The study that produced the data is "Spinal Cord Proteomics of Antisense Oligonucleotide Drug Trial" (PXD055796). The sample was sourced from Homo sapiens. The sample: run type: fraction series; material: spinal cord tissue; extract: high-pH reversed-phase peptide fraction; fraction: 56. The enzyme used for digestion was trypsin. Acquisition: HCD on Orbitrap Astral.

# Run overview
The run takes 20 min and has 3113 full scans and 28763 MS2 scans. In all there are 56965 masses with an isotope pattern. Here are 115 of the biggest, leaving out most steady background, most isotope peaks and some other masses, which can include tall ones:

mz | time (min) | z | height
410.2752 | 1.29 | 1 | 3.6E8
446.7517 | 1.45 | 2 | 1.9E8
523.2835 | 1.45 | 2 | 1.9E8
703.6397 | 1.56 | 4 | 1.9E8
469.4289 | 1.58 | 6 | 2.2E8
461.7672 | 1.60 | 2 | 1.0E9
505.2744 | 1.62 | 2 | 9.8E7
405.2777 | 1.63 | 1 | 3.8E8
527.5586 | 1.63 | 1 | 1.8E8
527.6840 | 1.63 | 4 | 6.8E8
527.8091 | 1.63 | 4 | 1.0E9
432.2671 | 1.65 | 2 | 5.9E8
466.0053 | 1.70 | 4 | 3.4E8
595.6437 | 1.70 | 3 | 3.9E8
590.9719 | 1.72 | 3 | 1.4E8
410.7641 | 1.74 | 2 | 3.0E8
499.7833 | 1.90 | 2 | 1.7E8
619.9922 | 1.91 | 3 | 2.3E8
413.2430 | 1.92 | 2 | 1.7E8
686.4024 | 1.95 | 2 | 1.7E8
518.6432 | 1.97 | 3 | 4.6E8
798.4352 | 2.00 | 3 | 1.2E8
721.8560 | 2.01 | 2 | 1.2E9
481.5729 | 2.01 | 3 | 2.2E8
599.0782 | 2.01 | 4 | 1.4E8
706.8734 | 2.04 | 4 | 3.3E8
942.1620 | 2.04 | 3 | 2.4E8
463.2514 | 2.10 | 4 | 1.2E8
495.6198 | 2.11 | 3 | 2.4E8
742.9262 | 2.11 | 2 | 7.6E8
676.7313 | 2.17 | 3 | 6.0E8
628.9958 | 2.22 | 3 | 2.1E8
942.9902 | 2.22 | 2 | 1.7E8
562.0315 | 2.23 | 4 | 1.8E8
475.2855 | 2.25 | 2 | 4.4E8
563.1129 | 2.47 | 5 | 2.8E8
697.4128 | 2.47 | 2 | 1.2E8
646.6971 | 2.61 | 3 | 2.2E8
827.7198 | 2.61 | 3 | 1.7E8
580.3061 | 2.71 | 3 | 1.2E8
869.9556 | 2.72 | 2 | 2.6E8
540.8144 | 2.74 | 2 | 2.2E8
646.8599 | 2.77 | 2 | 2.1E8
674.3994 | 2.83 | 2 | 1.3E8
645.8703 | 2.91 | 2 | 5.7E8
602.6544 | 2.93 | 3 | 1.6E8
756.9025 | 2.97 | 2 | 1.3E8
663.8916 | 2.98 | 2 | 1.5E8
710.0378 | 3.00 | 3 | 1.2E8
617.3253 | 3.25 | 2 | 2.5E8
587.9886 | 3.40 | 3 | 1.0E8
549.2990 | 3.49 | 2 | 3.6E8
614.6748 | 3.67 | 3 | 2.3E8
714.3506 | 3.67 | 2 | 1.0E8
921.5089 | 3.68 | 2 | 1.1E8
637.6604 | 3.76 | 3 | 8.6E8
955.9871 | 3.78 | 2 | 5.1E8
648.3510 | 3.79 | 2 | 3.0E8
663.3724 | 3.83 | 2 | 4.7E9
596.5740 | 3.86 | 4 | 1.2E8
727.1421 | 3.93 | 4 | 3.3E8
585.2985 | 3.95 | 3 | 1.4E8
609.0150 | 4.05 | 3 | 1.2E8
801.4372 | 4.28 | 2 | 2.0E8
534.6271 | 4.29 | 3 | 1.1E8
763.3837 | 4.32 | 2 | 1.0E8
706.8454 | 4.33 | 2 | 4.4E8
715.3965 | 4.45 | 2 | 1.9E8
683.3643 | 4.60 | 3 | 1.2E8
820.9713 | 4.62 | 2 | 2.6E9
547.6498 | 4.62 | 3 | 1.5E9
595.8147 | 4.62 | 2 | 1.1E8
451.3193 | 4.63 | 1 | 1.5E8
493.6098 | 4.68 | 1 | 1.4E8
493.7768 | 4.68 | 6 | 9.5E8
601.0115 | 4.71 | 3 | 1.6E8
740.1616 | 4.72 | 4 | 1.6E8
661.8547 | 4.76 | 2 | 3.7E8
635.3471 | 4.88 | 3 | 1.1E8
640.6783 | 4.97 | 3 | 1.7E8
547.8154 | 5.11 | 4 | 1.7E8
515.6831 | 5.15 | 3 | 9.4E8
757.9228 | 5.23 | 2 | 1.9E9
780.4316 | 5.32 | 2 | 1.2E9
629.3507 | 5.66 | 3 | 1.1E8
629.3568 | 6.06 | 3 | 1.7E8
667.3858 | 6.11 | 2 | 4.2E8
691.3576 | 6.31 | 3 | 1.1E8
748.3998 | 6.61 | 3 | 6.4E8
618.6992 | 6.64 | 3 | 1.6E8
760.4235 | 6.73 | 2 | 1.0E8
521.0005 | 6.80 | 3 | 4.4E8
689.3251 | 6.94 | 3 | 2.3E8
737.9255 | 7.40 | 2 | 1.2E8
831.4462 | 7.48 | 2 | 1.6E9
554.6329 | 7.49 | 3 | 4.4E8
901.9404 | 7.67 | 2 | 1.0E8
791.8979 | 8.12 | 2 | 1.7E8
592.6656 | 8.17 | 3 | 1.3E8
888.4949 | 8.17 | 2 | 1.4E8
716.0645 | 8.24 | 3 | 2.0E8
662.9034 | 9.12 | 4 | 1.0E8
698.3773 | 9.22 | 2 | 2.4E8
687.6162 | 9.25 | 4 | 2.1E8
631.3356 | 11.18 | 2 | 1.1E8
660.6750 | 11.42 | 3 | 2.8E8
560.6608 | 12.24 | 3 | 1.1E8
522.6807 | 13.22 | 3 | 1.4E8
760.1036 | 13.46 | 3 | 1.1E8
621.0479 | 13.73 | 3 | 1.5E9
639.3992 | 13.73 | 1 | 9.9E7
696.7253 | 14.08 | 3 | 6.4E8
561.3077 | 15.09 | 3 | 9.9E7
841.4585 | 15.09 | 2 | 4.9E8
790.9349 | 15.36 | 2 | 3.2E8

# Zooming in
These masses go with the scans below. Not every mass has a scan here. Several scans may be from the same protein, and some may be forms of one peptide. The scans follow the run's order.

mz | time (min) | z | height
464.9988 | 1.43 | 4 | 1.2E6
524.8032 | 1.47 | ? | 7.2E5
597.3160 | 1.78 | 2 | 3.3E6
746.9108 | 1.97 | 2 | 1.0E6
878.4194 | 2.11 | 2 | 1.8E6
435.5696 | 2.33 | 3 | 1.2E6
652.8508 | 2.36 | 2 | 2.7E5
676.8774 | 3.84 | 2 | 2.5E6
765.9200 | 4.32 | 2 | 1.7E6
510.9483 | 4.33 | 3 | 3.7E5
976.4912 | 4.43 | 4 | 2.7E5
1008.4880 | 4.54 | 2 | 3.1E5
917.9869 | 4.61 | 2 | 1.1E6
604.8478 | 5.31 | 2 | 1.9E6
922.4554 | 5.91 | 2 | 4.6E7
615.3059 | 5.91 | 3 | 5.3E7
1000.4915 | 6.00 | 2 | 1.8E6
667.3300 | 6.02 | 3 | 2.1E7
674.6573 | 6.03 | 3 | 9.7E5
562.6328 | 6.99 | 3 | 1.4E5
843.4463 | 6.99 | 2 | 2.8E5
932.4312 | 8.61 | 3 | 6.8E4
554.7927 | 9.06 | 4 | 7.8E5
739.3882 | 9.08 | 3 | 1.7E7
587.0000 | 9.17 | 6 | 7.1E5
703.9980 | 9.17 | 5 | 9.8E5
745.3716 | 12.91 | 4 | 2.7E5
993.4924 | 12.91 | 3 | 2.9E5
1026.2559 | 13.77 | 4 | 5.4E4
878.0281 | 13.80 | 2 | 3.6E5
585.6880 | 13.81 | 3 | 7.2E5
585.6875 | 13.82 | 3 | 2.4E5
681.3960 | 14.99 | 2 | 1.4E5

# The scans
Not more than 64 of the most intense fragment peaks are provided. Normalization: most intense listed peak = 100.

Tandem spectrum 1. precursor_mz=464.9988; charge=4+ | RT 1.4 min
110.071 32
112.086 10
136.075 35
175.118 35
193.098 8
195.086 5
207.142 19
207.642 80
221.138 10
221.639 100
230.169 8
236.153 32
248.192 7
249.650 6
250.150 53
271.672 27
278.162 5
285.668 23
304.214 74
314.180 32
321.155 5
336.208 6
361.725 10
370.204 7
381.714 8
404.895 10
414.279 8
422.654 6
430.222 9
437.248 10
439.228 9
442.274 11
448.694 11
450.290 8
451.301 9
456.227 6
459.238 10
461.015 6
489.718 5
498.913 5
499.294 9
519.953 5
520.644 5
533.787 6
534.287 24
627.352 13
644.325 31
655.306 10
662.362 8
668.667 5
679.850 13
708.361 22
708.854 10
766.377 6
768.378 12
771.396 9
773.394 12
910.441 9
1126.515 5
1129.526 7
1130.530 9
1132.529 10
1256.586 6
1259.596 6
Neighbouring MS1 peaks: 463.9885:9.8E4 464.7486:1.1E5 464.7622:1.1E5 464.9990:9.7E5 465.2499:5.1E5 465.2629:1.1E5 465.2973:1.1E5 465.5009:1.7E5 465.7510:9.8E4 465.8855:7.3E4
Explained peaks: 175.118 y1 +R | 304.214 y2(2+) +K[TMTpro] | 361.725 y3(2+) +D | 534.287 y6(2+) +SEE | 644.325 y8(2+) +GY | 679.850 y9(2+) +A | 708.361 y10(2+) +G | 442.274 b1 +[TMTpro]-H | 221.639 b1(2+) | 499.294 b2 +G | 250.150 b2(2+) | 285.668 b3(2+) +A | 627.352 b4 +G | 314.180 b4(2+) | 439.228 b6(2+) +YS | 430.222 b6-18(2+) | 414.279 a1 | 110.071 immonium H | 112.086 immonium R-17 | 136.075 immonium Y
What it could be:
- [TMTpro]-HGAGYSEEDK[TMTpro]R, almost certain

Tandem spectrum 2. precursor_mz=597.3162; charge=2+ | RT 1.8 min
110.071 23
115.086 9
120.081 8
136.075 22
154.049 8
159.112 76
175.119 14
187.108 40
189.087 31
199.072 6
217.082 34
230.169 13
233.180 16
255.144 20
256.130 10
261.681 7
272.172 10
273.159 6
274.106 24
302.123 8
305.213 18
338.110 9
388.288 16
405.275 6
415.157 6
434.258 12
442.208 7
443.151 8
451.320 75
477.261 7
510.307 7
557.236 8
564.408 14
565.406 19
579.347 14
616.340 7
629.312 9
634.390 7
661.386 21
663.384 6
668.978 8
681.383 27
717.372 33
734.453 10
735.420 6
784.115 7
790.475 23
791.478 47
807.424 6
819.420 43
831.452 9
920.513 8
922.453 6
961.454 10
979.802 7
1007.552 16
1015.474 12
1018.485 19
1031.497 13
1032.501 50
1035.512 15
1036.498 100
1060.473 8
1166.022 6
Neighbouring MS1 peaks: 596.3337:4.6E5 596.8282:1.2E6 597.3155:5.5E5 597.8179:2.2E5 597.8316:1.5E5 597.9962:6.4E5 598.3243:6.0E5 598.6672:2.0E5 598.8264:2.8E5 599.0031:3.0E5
Explained peaks: 175.119 y1 +R | 272.172 y2 +P | 717.372 y6 | 477.261 b2 +[TMTpro]-GD | 661.386 b4 +LA | 922.453 b6 +TC[Carbamidomethyl] | 255.144 y2-17 | 305.213 whole tag
What it could be:
- [TMTpro]-GDLATC[Carbamidomethyl]PR, highly likely

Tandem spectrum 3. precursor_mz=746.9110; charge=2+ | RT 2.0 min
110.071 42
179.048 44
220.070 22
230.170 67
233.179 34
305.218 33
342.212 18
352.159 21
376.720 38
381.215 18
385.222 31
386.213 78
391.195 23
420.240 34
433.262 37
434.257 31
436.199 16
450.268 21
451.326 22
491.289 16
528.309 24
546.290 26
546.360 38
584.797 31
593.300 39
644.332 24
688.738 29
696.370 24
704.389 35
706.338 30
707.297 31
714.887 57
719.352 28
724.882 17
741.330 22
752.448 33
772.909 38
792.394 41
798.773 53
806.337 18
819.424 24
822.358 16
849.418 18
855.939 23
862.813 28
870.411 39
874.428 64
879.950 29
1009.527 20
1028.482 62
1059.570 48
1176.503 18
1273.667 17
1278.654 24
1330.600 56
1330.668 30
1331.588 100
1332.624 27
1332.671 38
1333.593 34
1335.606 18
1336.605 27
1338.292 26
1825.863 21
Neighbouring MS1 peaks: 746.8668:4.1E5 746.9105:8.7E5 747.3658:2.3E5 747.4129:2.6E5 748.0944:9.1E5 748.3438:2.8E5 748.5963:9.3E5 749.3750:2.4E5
Explained peaks: 451.326 y1 +K[TMTpro] | 752.448 y4 +ETA | 376.720 y4(2+) | 1059.570 y7 +GSY | 434.257 b1 +[TMTpro]-E | 870.411 b5
What it could be:
- [TMTpro]-EGSYETAK[TMTpro], highly likely

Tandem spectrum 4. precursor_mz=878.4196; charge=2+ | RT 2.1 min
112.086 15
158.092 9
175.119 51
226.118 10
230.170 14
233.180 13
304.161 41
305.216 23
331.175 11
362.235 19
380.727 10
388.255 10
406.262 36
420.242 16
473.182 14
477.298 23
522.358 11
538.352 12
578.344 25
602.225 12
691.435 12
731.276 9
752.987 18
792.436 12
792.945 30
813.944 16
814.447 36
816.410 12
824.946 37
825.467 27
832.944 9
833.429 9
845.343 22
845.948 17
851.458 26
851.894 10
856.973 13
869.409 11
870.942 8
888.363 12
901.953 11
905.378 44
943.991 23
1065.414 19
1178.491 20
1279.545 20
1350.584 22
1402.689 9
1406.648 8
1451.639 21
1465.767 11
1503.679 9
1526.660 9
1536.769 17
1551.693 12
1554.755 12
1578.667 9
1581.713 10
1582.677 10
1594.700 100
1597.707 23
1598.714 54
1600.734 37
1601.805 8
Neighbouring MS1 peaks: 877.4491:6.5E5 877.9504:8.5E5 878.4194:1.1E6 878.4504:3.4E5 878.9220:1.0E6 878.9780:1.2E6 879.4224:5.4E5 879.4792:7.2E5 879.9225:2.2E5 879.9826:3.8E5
Explained peaks: 175.119 y1 +R | 304.161 y2 +E | 905.378 y7 | 1065.414 y8 +C[Carbamidomethyl] | 1178.491 y9 +L | 1279.545 y10 +T | 1350.584 y11 +A | 406.262 b1 +[TMTpro]-T | 477.298 b2 +A | 578.344 b3 +T | 691.435 b4 +L | 851.458 b5 +C[Carbamidomethyl] | 1581.713 b11 | 158.092 y1-17 | 888.363 y7-17 | 869.409 p-18(2+) | 473.182 internal C[Carbamidomethyl]PQS | 602.225 internal PQSC[Carbamidomethyl]E | 112.086 immonium R-17 | 305.216 whole tag
What it could be:
- [TMTpro]-TATLC[Carbamidomethyl]PQSC[Carbamidomethyl]EER, almost certain

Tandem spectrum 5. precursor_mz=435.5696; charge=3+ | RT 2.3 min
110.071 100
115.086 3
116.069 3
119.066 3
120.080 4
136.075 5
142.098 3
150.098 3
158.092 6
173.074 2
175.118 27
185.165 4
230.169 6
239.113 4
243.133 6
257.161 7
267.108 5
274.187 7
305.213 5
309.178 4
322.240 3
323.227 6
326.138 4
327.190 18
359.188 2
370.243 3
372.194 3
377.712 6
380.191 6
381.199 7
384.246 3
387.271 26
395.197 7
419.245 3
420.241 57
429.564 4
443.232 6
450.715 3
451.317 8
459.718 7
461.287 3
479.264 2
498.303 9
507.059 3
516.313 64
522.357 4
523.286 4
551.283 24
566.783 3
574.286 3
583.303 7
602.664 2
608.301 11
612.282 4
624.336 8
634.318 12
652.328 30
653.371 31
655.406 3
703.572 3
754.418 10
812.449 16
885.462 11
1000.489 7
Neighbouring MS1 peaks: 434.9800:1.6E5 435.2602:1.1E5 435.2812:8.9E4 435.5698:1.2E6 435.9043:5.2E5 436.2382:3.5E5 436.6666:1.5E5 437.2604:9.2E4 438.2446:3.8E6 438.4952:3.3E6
Explained peaks: 175.118 y1 +R | 274.187 y2 +V | 387.271 y3 +L | 516.313 y4 +E | 653.371 y5 +H | 327.190 y5(2+) | 754.418 y6 +T | 377.712 y6(2+) | 885.462 y7 +M | 443.232 y7(2+) | 420.241 b1 +[TMTpro]-D | 551.283 b2 +M | 652.328 b3 +T | 395.197 b4(2+) +H | 459.718 b5(2+) +E | 158.092 y1-17 | 257.161 y2-17 | 370.243 y3-17 | 498.303 y4-18 | 634.318 b3-18 | 450.715 b5-18(2+) | 523.286 a2 | 624.336 a3 | 429.564 p-18(3+) | 239.113 internal TH | 243.133 internal EL | 267.108 internal HE | 380.191 internal HEL | 479.264 internal HELV | 110.071 immonium H | 305.213 whole tag
What it could be:
- [TMTpro]-DMTHELVR, almost certain

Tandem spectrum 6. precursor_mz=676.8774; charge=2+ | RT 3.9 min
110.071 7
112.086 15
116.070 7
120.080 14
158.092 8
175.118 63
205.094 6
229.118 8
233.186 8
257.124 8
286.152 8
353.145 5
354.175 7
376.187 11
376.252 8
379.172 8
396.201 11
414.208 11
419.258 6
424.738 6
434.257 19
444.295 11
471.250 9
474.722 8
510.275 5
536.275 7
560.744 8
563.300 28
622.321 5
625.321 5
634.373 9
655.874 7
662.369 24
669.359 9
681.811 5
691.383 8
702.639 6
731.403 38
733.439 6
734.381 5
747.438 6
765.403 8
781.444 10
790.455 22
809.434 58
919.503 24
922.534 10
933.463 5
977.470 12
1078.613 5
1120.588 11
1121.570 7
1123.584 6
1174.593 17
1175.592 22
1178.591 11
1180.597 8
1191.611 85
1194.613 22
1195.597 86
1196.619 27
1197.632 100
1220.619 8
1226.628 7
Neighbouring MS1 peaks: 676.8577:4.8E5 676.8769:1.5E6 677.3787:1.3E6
Explained peaks: 175.118 y1 +R | 691.383 y5 | 790.455 y6 +V | 919.503 y7 +E | 434.257 b1 +[TMTpro]-E | 563.300 b2 +E | 662.369 b3 +V | 809.434 b4 +F | 922.534 b5 +I | 158.092 y1-17 | 286.152 y2-17 | 414.208 y3-17 | 634.373 a3 | 781.444 a4 | 376.187 internal EVF | 112.086 immonium R-17 | 120.080 immonium F
What it could be:
- [TMTpro]-EEVFIQQR, almost certain

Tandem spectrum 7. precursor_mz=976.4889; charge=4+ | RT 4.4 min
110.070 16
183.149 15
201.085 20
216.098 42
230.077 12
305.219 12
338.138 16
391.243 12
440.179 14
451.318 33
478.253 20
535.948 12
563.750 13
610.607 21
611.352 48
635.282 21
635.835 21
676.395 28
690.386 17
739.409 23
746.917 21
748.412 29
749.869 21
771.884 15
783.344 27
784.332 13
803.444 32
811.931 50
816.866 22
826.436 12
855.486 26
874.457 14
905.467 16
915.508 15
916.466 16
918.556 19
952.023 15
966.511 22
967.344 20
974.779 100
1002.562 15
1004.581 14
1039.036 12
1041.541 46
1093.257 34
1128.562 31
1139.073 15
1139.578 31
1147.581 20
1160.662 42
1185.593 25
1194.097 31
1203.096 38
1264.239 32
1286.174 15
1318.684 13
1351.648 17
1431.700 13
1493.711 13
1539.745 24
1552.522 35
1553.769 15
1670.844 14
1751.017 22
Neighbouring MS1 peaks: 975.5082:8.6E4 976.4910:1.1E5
Explained peaks: 451.318 y1 +K[TMTpro] | 611.352 y2 +C[Carbamidomethyl] | 739.409 y3 +Q | 826.436 y4 +S | 1041.541 y6 +SQ | 1128.562 y7 +S | 749.869 y10(2+) +PLC[Carbamidomethyl] | 690.386 b8(2+) | 811.931 b10(2+) +NE | 1039.036 b14(2+) | 1139.073 b16(2+) +AE | 1203.096 b17(2+) +Q | 1431.700 b21(2+) | 916.466 b12-17(2+) | 1194.097 b17-18(2+) | 676.395 internal K[TMTpro]NE | 1139.578 b16(2+) 13C
What it could be:
- [TMTpro]-STANGPDK[TMTpro]NEPEVEAEQPLC[Carbamidomethyl]SSQSQC[Carbamidomethyl]K[TMTpro], highly likely

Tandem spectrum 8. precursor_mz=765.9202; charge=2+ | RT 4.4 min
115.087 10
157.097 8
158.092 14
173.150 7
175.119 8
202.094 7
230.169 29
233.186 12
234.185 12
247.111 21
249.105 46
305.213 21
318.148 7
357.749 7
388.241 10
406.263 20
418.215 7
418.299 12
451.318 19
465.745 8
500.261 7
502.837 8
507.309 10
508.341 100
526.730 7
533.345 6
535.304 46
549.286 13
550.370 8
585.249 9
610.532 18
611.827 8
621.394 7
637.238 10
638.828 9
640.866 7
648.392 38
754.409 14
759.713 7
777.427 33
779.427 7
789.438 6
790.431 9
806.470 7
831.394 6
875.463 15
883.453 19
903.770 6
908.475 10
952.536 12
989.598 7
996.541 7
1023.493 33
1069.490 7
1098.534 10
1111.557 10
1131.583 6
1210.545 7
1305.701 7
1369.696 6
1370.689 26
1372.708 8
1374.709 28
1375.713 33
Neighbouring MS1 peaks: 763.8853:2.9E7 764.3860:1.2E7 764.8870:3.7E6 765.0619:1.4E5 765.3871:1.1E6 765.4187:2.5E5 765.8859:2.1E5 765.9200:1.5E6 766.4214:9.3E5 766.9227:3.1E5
Explained peaks: 451.318 y1 +K[TMTpro] | 508.341 y2 +G | 754.409 y4 +MD | 883.453 y5 +E | 996.541 y6 +I | 406.263 b1 +[TMTpro]-T | 535.304 b2 +E | 648.392 b3 +I | 777.427 b4 +E | 908.475 b5 +M | 1023.493 b6 +D | 507.309 a2 | 305.213 whole tag
What it could be:
- [TMTpro]-TEIEMDGK[TMTpro], almost certain

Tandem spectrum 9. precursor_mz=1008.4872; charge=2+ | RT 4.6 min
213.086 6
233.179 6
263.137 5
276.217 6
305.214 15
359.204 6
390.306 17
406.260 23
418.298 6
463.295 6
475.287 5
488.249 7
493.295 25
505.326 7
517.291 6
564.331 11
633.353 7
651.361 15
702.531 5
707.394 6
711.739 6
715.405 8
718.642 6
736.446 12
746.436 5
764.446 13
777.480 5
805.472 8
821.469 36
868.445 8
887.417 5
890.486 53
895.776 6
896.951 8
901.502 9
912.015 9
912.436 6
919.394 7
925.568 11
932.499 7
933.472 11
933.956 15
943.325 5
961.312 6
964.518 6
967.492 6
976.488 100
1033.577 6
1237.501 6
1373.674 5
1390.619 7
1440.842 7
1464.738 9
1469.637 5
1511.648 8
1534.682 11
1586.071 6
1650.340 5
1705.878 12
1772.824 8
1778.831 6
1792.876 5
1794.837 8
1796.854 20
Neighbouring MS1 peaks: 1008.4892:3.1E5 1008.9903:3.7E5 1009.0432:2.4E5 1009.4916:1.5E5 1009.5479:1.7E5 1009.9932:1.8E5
Explained peaks: 1511.648 y14 | 418.298 b1 +[TMTpro]-I | 505.326 b2 +S | 805.472 b6 | 1033.577 b8 +VE | 1464.738 b12 | 359.204 y3-64 | 488.249 y4-64 | 919.394 y8-64 | 1390.619 y13-64 | 1534.682 y15-64 | 390.306 a1 | 777.480 a6 | 976.488 p-64(2+) | 305.214 whole tag
What it could be:
- [TMTpro]-ISGGSVVEMQGDEM[Oxidation]TR, more likely than not
- [TMTpro]-ISGGSVVEM[Oxidation]QGDEMTR, less likely
The fragments leave the site open.

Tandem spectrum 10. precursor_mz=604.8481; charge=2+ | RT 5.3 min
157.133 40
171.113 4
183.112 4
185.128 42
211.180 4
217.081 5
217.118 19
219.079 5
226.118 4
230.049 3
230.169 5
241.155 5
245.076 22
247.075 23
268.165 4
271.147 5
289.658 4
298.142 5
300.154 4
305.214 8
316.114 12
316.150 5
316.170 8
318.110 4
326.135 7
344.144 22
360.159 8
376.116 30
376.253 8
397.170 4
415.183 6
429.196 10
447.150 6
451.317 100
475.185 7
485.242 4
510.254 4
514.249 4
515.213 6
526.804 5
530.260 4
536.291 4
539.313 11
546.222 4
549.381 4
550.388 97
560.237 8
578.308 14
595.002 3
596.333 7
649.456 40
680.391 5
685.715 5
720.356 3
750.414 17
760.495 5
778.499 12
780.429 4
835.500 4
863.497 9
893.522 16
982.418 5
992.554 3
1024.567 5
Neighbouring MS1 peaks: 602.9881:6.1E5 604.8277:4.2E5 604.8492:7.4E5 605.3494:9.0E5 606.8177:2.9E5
Explained peaks: 451.317 y1 +K[TMTpro] | 550.388 y2 +V | 376.116 b3 +[Acetyl]-MSD | 475.185 b4 +V | 546.222 b5 +A | 596.333 p-17(2+) | 305.214 whole tag
What it could be:
- [Acetyl]-MSDVAIVK[TMTpro], more likely than not

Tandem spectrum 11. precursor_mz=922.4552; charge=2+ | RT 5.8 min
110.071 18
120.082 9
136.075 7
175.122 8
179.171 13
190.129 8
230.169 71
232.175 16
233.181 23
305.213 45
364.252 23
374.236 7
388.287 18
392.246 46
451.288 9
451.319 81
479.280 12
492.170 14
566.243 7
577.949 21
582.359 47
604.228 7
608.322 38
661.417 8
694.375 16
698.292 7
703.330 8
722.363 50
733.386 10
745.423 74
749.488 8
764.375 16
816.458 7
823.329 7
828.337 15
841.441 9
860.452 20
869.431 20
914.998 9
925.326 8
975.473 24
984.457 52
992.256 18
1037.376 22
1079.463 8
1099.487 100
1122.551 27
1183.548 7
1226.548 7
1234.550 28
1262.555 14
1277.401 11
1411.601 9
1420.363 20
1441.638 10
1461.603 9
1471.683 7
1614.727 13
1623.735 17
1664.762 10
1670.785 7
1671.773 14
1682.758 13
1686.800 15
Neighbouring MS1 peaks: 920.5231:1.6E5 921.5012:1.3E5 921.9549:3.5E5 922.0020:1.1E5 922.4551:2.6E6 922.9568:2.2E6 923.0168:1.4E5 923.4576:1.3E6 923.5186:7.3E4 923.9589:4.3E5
Explained peaks: 175.122 y1 +R | 745.423 y6 | 860.452 y7 +D | 975.473 y8 +D | 1122.551 y9 +F | 722.363 b5 | 869.431 b6 +F | 984.457 b7 +D | 1099.487 b8 +D | 841.441 a6 | 120.082 immonium F | 305.213 whole tag
What it could be:
- [TMTpro]-GTDSGFDDTLENLR, about even
- [TMTpro]-GTDSGDFDTLENLR, less likely
These differ by one swap of neighbours.

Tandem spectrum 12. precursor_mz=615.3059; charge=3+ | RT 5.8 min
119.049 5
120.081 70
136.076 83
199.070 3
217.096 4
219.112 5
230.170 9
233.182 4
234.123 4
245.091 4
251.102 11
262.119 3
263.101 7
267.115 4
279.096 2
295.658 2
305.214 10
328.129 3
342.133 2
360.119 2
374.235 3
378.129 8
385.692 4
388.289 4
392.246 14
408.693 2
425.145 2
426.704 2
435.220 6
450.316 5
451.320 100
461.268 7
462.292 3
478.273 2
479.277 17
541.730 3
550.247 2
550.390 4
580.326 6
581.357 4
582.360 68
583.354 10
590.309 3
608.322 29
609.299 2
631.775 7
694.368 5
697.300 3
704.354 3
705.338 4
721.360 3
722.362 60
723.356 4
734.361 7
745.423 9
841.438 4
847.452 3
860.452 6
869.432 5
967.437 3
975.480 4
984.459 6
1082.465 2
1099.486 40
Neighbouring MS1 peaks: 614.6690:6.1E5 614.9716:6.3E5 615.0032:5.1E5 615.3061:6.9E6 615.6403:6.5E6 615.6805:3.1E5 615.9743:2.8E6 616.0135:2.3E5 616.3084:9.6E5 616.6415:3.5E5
Explained peaks: 745.423 y6 | 860.452 y7 +D | 975.480 y8 +D | 722.362 b5 | 869.432 b6 +F | 984.459 b7 +D | 1099.486 b8 +D | 704.354 b5-18 | 694.368 a5 | 841.438 a6 | 609.299 p-18(3+) | 378.129 internal FDD | 120.081 immonium F | 305.214 whole tag
What it could be:
- [TMTpro]-GTDSGFDDTLENLR, about even
- [TMTpro]-GTDSGDFDTLENLR, less likely
These differ by one swap of neighbours.

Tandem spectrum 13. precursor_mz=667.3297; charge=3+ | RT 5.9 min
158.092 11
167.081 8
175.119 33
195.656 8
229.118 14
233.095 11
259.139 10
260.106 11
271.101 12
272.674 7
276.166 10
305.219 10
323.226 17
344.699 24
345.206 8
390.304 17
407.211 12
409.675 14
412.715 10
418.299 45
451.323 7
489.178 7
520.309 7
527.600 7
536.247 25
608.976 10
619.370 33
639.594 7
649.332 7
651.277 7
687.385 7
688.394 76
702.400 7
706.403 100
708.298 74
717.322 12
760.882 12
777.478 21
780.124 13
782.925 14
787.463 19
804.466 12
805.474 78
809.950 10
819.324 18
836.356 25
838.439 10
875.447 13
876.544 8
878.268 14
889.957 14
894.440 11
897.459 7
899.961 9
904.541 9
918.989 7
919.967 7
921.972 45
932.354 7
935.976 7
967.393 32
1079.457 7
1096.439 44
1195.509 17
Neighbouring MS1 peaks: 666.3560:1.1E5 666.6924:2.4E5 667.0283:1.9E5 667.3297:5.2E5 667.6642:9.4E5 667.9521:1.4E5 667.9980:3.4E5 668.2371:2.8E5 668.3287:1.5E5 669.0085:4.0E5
Explained peaks: 175.119 y1 +R | 276.166 y2 +T | 407.211 y3 +M | 536.247 y4 +E | 651.277 y5 +D | 708.298 y6 +G | 836.356 y7 +Q | 967.393 y8 +M | 1096.439 y9 +E | 1195.509 y10 +V | 418.299 b1 +[TMTpro]-I | 619.370 b4 +SGG | 706.403 b5 +S | 805.474 b6 +V | 904.541 b7 +V | 158.092 y1-17 | 259.139 y2-17 | 819.324 y7-17 | 409.675 y7-18(2+) | 688.394 b5-18 | 787.463 b6-18 | 390.304 a1 | 777.478 a6 | 876.544 a7 | 229.118 internal VE | 233.095 internal MT | 260.106 internal MQ
What it could be:
- [TMTpro]-ISGGSVVEMQGDEMTR, almost certain

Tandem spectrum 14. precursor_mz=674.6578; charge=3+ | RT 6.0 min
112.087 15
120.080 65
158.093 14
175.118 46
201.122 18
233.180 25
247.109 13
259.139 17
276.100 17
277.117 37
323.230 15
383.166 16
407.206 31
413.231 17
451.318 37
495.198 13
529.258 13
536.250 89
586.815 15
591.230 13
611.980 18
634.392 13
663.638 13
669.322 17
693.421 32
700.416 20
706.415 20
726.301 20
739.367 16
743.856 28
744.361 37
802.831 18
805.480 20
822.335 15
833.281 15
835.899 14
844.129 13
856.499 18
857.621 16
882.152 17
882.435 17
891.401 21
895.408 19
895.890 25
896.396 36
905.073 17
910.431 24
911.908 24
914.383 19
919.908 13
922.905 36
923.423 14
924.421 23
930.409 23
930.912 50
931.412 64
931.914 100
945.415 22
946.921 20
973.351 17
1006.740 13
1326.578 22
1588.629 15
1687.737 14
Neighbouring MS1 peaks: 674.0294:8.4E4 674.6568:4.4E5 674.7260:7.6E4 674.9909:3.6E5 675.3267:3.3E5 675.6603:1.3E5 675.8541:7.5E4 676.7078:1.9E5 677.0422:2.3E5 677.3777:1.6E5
Explained peaks: 175.118 y1 +R | 407.206 y3 +MT | 536.250 y4 +E | 495.198 y8(2+) | 802.831 y15(2+) | 706.415 b5 | 805.480 b6 +V | 158.093 y1-17 | 259.139 y2-17 | 112.087 immonium R-17
What it could be:
- [TMTpro]-ISGGSVVEMQGDEMTR with a sodium ion in place of a proton (+21.982 Da) (unlocalised), about even

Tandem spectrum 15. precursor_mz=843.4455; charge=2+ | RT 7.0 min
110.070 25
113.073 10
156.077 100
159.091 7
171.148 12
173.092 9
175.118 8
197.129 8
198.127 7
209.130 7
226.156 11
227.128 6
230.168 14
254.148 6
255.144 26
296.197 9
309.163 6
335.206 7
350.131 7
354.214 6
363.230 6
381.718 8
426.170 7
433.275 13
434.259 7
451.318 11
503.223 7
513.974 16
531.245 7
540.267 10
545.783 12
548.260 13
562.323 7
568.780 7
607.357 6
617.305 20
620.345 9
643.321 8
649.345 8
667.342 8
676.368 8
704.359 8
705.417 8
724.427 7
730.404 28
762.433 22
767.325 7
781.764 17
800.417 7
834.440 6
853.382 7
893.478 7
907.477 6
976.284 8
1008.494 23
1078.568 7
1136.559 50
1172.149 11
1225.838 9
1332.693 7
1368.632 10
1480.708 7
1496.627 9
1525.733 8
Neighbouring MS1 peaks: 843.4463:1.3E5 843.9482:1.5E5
Explained peaks: 156.077 y1 +H | 255.144 y2 +V | 354.214 y3 +V | 607.357 y6 +GPV | 433.275 b1 +[TMTpro]-Q | 562.323 b2 +E | 649.345 b3 +S | 762.433 b4 +I | 893.478 b5 +M | 1008.494 b6 +D | 1136.559 b8 +AG | 1332.693 b10 +PV | 834.440 p-18(2+) | 296.197 internal PVV | 110.070 immonium H
What it could be:
- [TMTpro]-QESIMDAGPVVVH, almost certain

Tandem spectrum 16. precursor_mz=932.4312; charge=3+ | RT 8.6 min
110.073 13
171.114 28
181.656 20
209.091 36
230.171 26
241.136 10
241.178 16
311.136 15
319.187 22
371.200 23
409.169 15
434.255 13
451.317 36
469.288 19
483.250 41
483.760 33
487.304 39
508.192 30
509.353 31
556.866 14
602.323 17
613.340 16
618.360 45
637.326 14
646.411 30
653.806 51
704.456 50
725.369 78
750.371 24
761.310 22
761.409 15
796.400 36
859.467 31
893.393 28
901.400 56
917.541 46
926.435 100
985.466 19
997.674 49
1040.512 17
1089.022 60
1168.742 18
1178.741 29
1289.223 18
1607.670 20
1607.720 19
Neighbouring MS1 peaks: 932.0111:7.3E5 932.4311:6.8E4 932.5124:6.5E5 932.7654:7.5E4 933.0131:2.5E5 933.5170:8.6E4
Explained peaks: 487.304 y4 | 602.323 y5 +D | 893.393 y7 +C[Carbamidomethyl]M | 1607.670 y14 | 901.400 y16(2+) +PP | 725.369 b4 | 796.400 b5 +A | 371.200 y3-17 | 469.288 y4-18 | 926.435 p-18(3+)
What it could be:
- [TMTpro]-MSAMAPTPPQGEVDADC[Carbamidomethyl]MDVNVR, highly likely

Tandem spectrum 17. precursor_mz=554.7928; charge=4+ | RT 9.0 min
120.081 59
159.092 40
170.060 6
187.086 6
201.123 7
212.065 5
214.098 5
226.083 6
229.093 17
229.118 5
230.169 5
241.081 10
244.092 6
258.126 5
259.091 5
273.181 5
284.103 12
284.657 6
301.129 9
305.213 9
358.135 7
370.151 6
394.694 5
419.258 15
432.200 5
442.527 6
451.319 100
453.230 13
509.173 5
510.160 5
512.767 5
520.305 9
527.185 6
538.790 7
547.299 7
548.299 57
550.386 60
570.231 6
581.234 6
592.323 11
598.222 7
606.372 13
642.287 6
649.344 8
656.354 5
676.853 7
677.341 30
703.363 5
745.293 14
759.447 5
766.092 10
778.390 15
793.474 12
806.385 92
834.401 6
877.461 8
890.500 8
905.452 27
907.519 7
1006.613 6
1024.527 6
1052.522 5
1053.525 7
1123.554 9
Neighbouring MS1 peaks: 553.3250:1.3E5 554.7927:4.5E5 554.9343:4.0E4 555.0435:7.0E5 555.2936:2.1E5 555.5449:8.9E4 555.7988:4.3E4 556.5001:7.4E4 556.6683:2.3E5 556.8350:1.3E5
Explained peaks: 451.319 y1 +K[TMTpro] | 550.386 y2 +V | 793.474 y4 +NE | 907.519 y5 +N | 547.299 y6(2+) +W | 656.354 y8(2+) +FA | 419.258 b1 +[TMTpro]-N | 548.299 b2 +E | 677.341 b3 +E | 806.385 b4 +E | 905.452 b5 +V | 1052.522 b6 +F | 1123.554 b7 +A | 538.790 y6-17(2+) | 520.305 a2 | 649.344 a3 | 778.390 a4 | 877.461 a5 | 1024.527 a6 | 201.123 internal EV-28 | 226.083 internal NE-18 | 229.093 internal NN | 229.118 internal EV | 241.081 internal EE-18 | 244.092 internal NE | 259.091 internal EE | 301.129 internal WN | 358.135 internal NNE | 120.081 immonium F | 159.092 immonium W | 305.213 whole tag
What it could be:
- [TMTpro]-NEEEVFAWNNEVK[TMTpro], almost certain

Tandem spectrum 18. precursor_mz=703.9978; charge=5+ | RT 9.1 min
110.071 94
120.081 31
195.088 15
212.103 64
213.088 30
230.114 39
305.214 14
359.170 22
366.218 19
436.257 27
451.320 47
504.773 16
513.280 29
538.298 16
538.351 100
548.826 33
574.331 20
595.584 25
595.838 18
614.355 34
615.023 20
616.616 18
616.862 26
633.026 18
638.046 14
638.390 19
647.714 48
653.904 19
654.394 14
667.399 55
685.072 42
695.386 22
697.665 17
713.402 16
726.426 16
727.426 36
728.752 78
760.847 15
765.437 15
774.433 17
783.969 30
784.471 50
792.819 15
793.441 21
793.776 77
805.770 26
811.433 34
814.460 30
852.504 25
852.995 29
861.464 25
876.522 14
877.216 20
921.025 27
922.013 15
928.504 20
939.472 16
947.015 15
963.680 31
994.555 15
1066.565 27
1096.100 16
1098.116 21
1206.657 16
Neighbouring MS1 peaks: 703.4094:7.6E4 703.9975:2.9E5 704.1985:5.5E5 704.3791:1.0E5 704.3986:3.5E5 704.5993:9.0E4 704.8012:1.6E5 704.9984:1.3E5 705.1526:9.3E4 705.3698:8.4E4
Explained peaks: 451.320 y1 +K[TMTpro] | 538.351 y2 +S | 667.399 y3 +E | 814.460 y4 +F | 928.504 y5 +N | 513.280 y6(2+) +P | 436.257 b1 +[TMTpro]-M | 548.826 b4(2+) +NNK[TMTpro] | 653.904 b6(2+) +PL | 727.426 b7(2+) +F | 783.969 b8(2+) +L | 852.504 b9(2+) +H | 921.025 b10(2+) +H | 614.355 b10(3+) | 685.072 b12(3+) +VI | 728.752 b13(3+) +M | 774.433 b14(3+) +H | 793.441 b15(3+) +G | 504.773 y6-17(2+) | 195.088 internal HG | 212.103 internal PN | 359.170 internal PNF | 110.071 immonium H | 120.081 immonium F | 305.214 whole tag | 784.471 b8(2+) 13C
What it could be:
- [TMTpro]-MNNK[TMTpro]PLFLHHVIMHGIPNFESK[TMTpro], almost certain

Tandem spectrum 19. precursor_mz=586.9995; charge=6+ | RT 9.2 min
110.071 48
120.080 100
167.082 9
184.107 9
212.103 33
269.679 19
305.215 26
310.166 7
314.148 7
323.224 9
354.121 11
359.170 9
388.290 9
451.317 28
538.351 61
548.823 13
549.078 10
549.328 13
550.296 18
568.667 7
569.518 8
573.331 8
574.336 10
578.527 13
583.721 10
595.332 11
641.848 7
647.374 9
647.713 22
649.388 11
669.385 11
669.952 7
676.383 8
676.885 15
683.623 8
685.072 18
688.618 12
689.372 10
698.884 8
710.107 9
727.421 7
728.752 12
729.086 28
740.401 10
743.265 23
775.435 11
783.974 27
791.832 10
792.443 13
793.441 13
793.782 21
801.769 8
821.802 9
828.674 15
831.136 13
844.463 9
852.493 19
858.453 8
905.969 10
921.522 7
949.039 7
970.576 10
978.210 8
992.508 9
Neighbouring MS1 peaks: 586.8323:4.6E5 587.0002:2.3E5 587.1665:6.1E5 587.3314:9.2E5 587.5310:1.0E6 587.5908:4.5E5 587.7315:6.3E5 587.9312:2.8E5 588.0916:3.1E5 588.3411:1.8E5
Explained peaks: 451.317 y1 +K[TMTpro] | 538.351 y2 +S | 269.679 y2(2+) | 550.296 b2 +[TMTpro]-MN | 548.823 b4(2+) +NK[TMTpro] | 727.421 b7(2+) +PLF | 783.974 b8(2+) +L | 852.493 b9(2+) +H | 568.667 b9(3+) | 970.576 b11(2+) +HV | 647.374 b11(3+) | 685.072 b12(3+) +I | 728.752 b13(3+) +M | 793.441 b15(3+) +HG | 831.136 b16(3+) +I | 649.388 y3-18 | 184.107 internal PN-28 | 212.103 internal PN | 359.170 internal PNF | 110.071 immonium H | 120.080 immonium F | 305.215 whole tag | 549.328 b4(2+) 13C | 647.713 b11(3+) 13C | 729.086 b13(3+) 13C | 793.782 b15(3+) 13C
What it could be:
- [TMTpro]-MNNK[TMTpro]PLFLHHVIMHGIPNFESK[TMTpro] isolated at M+1, almost certain

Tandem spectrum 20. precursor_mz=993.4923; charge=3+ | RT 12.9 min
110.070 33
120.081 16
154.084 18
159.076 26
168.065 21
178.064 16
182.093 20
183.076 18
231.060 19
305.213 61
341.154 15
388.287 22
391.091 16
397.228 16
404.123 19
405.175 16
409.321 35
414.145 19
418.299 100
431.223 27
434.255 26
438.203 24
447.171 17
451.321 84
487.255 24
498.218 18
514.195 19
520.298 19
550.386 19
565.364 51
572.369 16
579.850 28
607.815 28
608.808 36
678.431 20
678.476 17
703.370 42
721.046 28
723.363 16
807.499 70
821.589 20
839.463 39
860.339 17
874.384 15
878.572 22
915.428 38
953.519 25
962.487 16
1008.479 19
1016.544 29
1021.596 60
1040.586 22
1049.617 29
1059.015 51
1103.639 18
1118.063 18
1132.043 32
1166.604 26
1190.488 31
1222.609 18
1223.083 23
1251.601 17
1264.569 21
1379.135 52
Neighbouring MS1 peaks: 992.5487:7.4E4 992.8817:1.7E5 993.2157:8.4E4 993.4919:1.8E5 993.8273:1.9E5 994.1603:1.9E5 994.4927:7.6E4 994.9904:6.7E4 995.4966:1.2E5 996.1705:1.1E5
Explained peaks: 451.321 y1 +K[TMTpro] | 550.386 y2 +V | 839.463 y4 +C[Carbamidomethyl]E | 418.299 b1 +[TMTpro]-I | 565.364 b2 +F | 807.499 b4 +LE | 1021.596 b6 +VD | 391.091 internal DDC[Carbamidomethyl] | 404.123 internal DC[Carbamidomethyl]Q | 120.081 immonium F | 305.213 whole tag
What it could be:
- [TMTpro]-IFLEVDVDDC[Carbamidomethyl]QDVASEC[Carbamidomethyl]EVK[TMTpro], highly likely

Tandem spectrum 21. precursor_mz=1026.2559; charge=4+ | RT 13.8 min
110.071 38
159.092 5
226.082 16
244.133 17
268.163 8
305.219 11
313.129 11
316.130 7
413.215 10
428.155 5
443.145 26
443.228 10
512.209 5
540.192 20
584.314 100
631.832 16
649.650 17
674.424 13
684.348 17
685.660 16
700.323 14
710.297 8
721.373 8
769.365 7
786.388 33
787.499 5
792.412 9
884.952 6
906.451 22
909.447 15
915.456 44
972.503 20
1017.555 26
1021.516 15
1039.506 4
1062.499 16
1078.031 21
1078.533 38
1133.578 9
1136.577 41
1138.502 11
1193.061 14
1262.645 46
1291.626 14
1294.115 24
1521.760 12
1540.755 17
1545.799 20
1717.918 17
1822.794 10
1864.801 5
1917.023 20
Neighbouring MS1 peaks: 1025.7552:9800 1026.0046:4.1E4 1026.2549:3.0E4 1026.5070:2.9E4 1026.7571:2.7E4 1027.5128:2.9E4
Explained peaks: 244.133 y5(2+) | 584.314 y6 +P | 721.373 y7 +H | 792.412 y8 +A | 1262.645 y12 | 631.832 y12(2+) | 1294.115 y25(2+) | 674.424 b3 +[TMTpro]-QLQ | 787.499 b4 +I | 1017.555 b6 +DD | 915.456 b14(2+) | 1078.031 b17(2+) +LPD | 1193.061 b19(2+) +DD | 1540.755 b25(2+) | 906.451 b14-18(2+) | 268.163 internal PVA | 540.192 internal PDDDP | 110.071 immonium H | 159.092 immonium W | 1078.533 b17(2+) 13C
What it could be:
- [TMTpro]-QLQIDDPDHFGSATLPDDDPVAWIELDAHPPGSAR isolated at M+2, highly likely

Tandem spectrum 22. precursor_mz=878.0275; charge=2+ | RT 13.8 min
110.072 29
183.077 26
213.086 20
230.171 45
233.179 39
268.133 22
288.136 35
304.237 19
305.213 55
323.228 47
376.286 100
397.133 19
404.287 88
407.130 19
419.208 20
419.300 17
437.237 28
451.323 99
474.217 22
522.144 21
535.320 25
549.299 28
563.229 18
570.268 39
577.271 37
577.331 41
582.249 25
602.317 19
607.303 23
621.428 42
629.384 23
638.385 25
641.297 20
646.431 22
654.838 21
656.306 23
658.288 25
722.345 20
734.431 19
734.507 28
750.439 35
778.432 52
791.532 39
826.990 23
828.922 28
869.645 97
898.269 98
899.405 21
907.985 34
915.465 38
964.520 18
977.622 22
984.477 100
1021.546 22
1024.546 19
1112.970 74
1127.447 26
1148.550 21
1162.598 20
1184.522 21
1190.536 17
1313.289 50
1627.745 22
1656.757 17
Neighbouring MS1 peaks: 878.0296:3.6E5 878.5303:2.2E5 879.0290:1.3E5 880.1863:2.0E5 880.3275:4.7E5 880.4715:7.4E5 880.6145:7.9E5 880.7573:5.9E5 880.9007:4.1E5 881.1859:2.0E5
Explained peaks: 451.323 y1 +K[TMTpro] | 621.428 y3 +GL | 734.507 y4 +L | 791.532 y5 +G | 977.622 y7 +VS | 404.287 b1 +[TMTpro]-V | 535.320 b2 +M | 778.432 b4 +GW | 964.520 b6 +VS | 1021.546 b7 +G | 376.286 a1 | 474.217 internal MGWV | 305.213 whole tag
What it could be:
- [TMTpro]-VMGWVSGLGLK[TMTpro], almost certain

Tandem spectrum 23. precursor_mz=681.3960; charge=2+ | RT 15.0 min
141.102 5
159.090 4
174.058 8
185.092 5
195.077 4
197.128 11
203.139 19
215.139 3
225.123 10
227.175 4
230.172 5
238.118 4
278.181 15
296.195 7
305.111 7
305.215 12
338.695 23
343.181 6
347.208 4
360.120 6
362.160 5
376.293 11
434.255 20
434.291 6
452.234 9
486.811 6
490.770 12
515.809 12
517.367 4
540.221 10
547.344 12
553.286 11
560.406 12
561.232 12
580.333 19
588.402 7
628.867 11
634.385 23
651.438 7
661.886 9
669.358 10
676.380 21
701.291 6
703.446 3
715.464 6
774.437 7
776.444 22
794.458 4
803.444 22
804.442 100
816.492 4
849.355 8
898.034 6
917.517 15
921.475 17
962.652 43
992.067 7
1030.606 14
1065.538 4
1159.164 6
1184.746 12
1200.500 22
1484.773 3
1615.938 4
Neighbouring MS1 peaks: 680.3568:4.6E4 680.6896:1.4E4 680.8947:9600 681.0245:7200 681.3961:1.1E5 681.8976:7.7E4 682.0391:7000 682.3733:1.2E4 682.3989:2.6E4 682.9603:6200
Explained peaks: 203.139 y2 +LA | 434.255 b1 +[TMTpro]-E | 547.344 b2 +I | 676.380 b3 +E | 804.442 b4 +Q | 917.517 b5 +L | 1030.606 b6 +I | 776.444 a4 | 305.215 whole tag
What it could be:
- [TMTpro]-EIEQLIELA, almost certain

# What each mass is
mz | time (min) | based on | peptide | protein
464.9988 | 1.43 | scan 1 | [TMTpro]-HGAGYSEEDK[TMTpro]R | GNA11
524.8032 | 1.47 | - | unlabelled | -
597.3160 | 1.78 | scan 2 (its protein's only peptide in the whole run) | [TMTpro]-GDLATC[Carbamidomethyl]PR | RETN (rests on one peptide)
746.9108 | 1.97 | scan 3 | [TMTpro]-EGSYETAK[TMTpro] | NOTCH1
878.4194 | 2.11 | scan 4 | [TMTpro]-TATLC[Carbamidomethyl]PQSC[Carbamidomethyl]EER | VWF
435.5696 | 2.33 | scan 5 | [TMTpro]-DMTHELVR | TNS1
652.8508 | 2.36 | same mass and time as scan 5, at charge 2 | [TMTpro]-DMTHELVR | TNS1
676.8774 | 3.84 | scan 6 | [TMTpro]-EEVFIQQR | VWF
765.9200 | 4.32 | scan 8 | [TMTpro]-TEIEMDGK[TMTpro] | SLC8A1
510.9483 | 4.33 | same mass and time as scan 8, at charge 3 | [TMTpro]-TEIEMDGK[TMTpro] | SLC8A1
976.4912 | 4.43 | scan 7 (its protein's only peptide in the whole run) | [TMTpro]-STANGPDK[TMTpro]NEPEVEAEQPLC[Carbamidomethyl]SSQSQC[Carbamidomethyl]K[TMTpro] | GEMIN5 (rests on one peptide)
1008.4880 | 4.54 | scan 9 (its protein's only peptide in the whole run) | [TMTpro]-ISGGSVVEMQGDEM[Oxidation]TR (site uncertain) | IDH1 (rests on one peptide)
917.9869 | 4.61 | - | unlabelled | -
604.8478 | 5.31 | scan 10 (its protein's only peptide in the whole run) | [Acetyl]-MSDVAIVK[TMTpro] (uncertain) | AKT1, if the peptide is right (rests on one peptide)
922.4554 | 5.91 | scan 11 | [TMTpro]-GTDSGFDDTLENLR (uncertain) | -
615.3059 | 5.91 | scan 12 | [TMTpro]-GTDSGFDDTLENLR (uncertain) | -
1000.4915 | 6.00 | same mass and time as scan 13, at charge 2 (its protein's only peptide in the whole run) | [TMTpro]-ISGGSVVEMQGDEMTR | IDH1 (rests on one peptide)
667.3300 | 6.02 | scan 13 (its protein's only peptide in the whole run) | [TMTpro]-ISGGSVVEMQGDEMTR | IDH1 (rests on one peptide)
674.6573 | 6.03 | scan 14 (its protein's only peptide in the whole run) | [TMTpro]-ISGGSVVEMQGDEMTR and a sodium ion in place of a proton (+21.982 Da), position not fixed by the fragments (only a guess) | IDH1, if the peptide is right (rests on one peptide)
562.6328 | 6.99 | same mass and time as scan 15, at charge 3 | [TMTpro]-QESIMDAGPVVVH | PTPN11
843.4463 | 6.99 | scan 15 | [TMTpro]-QESIMDAGPVVVH | PTPN11
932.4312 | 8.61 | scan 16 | [TMTpro]-MSAMAPTPPQGEVDADC[Carbamidomethyl]MDVNVR | NOTCH1
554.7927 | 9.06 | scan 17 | [TMTpro]-NEEEVFAWNNEVK[TMTpro] | ALDH7A1
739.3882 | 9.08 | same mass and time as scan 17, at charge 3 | [TMTpro]-NEEEVFAWNNEVK[TMTpro] | ALDH7A1
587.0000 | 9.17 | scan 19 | [TMTpro]-MNNK[TMTpro]PLFLHHVIMHGIPNFESK[TMTpro] isolated at M+1 | TNS1
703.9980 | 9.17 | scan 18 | [TMTpro]-MNNK[TMTpro]PLFLHHVIMHGIPNFESK[TMTpro] | TNS1
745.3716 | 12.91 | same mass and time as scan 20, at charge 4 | [TMTpro]-IFLEVDVDDC[Carbamidomethyl]QDVASEC[Carbamidomethyl]EVK[TMTpro] | TXN
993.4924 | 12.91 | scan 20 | [TMTpro]-IFLEVDVDDC[Carbamidomethyl]QDVASEC[Carbamidomethyl]EVK[TMTpro] | TXN
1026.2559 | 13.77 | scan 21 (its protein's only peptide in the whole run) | [TMTpro]-QLQIDDPDHFGSATLPDDDPVAWIELDAHPPGSAR isolated at M+2 | STON2 (rests on one peptide)
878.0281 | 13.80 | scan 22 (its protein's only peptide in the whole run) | [TMTpro]-VMGWVSGLGLK[TMTpro] | PPFIA3 (rests on one peptide)
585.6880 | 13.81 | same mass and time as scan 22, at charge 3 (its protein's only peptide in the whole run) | [TMTpro]-VMGWVSGLGLK[TMTpro] | PPFIA3 (rests on one peptide)
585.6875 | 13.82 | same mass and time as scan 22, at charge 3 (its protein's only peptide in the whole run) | [TMTpro]-VMGWVSGLGLK[TMTpro] | PPFIA3 (rests on one peptide)
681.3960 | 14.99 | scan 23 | [TMTpro]-EIEQLIELA | SLC8A1

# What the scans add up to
- Scans 3 and 16: 2 peptides of Neurogenic locus notch homolog protein 1 (NOTCH1, P46531). These scans cover residues 1855-1877 and 2071-2078 of its 2555 residues.
- Scans 4 and 6: 2 peptides of von Willebrand factor (VWF, P04275). These scans cover residues 1122-1133 and 2538-2545 of its 2813 residues.
- Scans 5, 18 and 19: 2 peptides of Tensin-1 (TNS1, Q9HBL0). These scans cover residues 304-325 and 1622-1629 of its 1839 residues.
- Scans 8 and 23: 2 peptides of Sodium/calcium exchanger 1 (SLC8A1, P32418). These scans cover residues 287-294 and 341-349 of its 973 residues.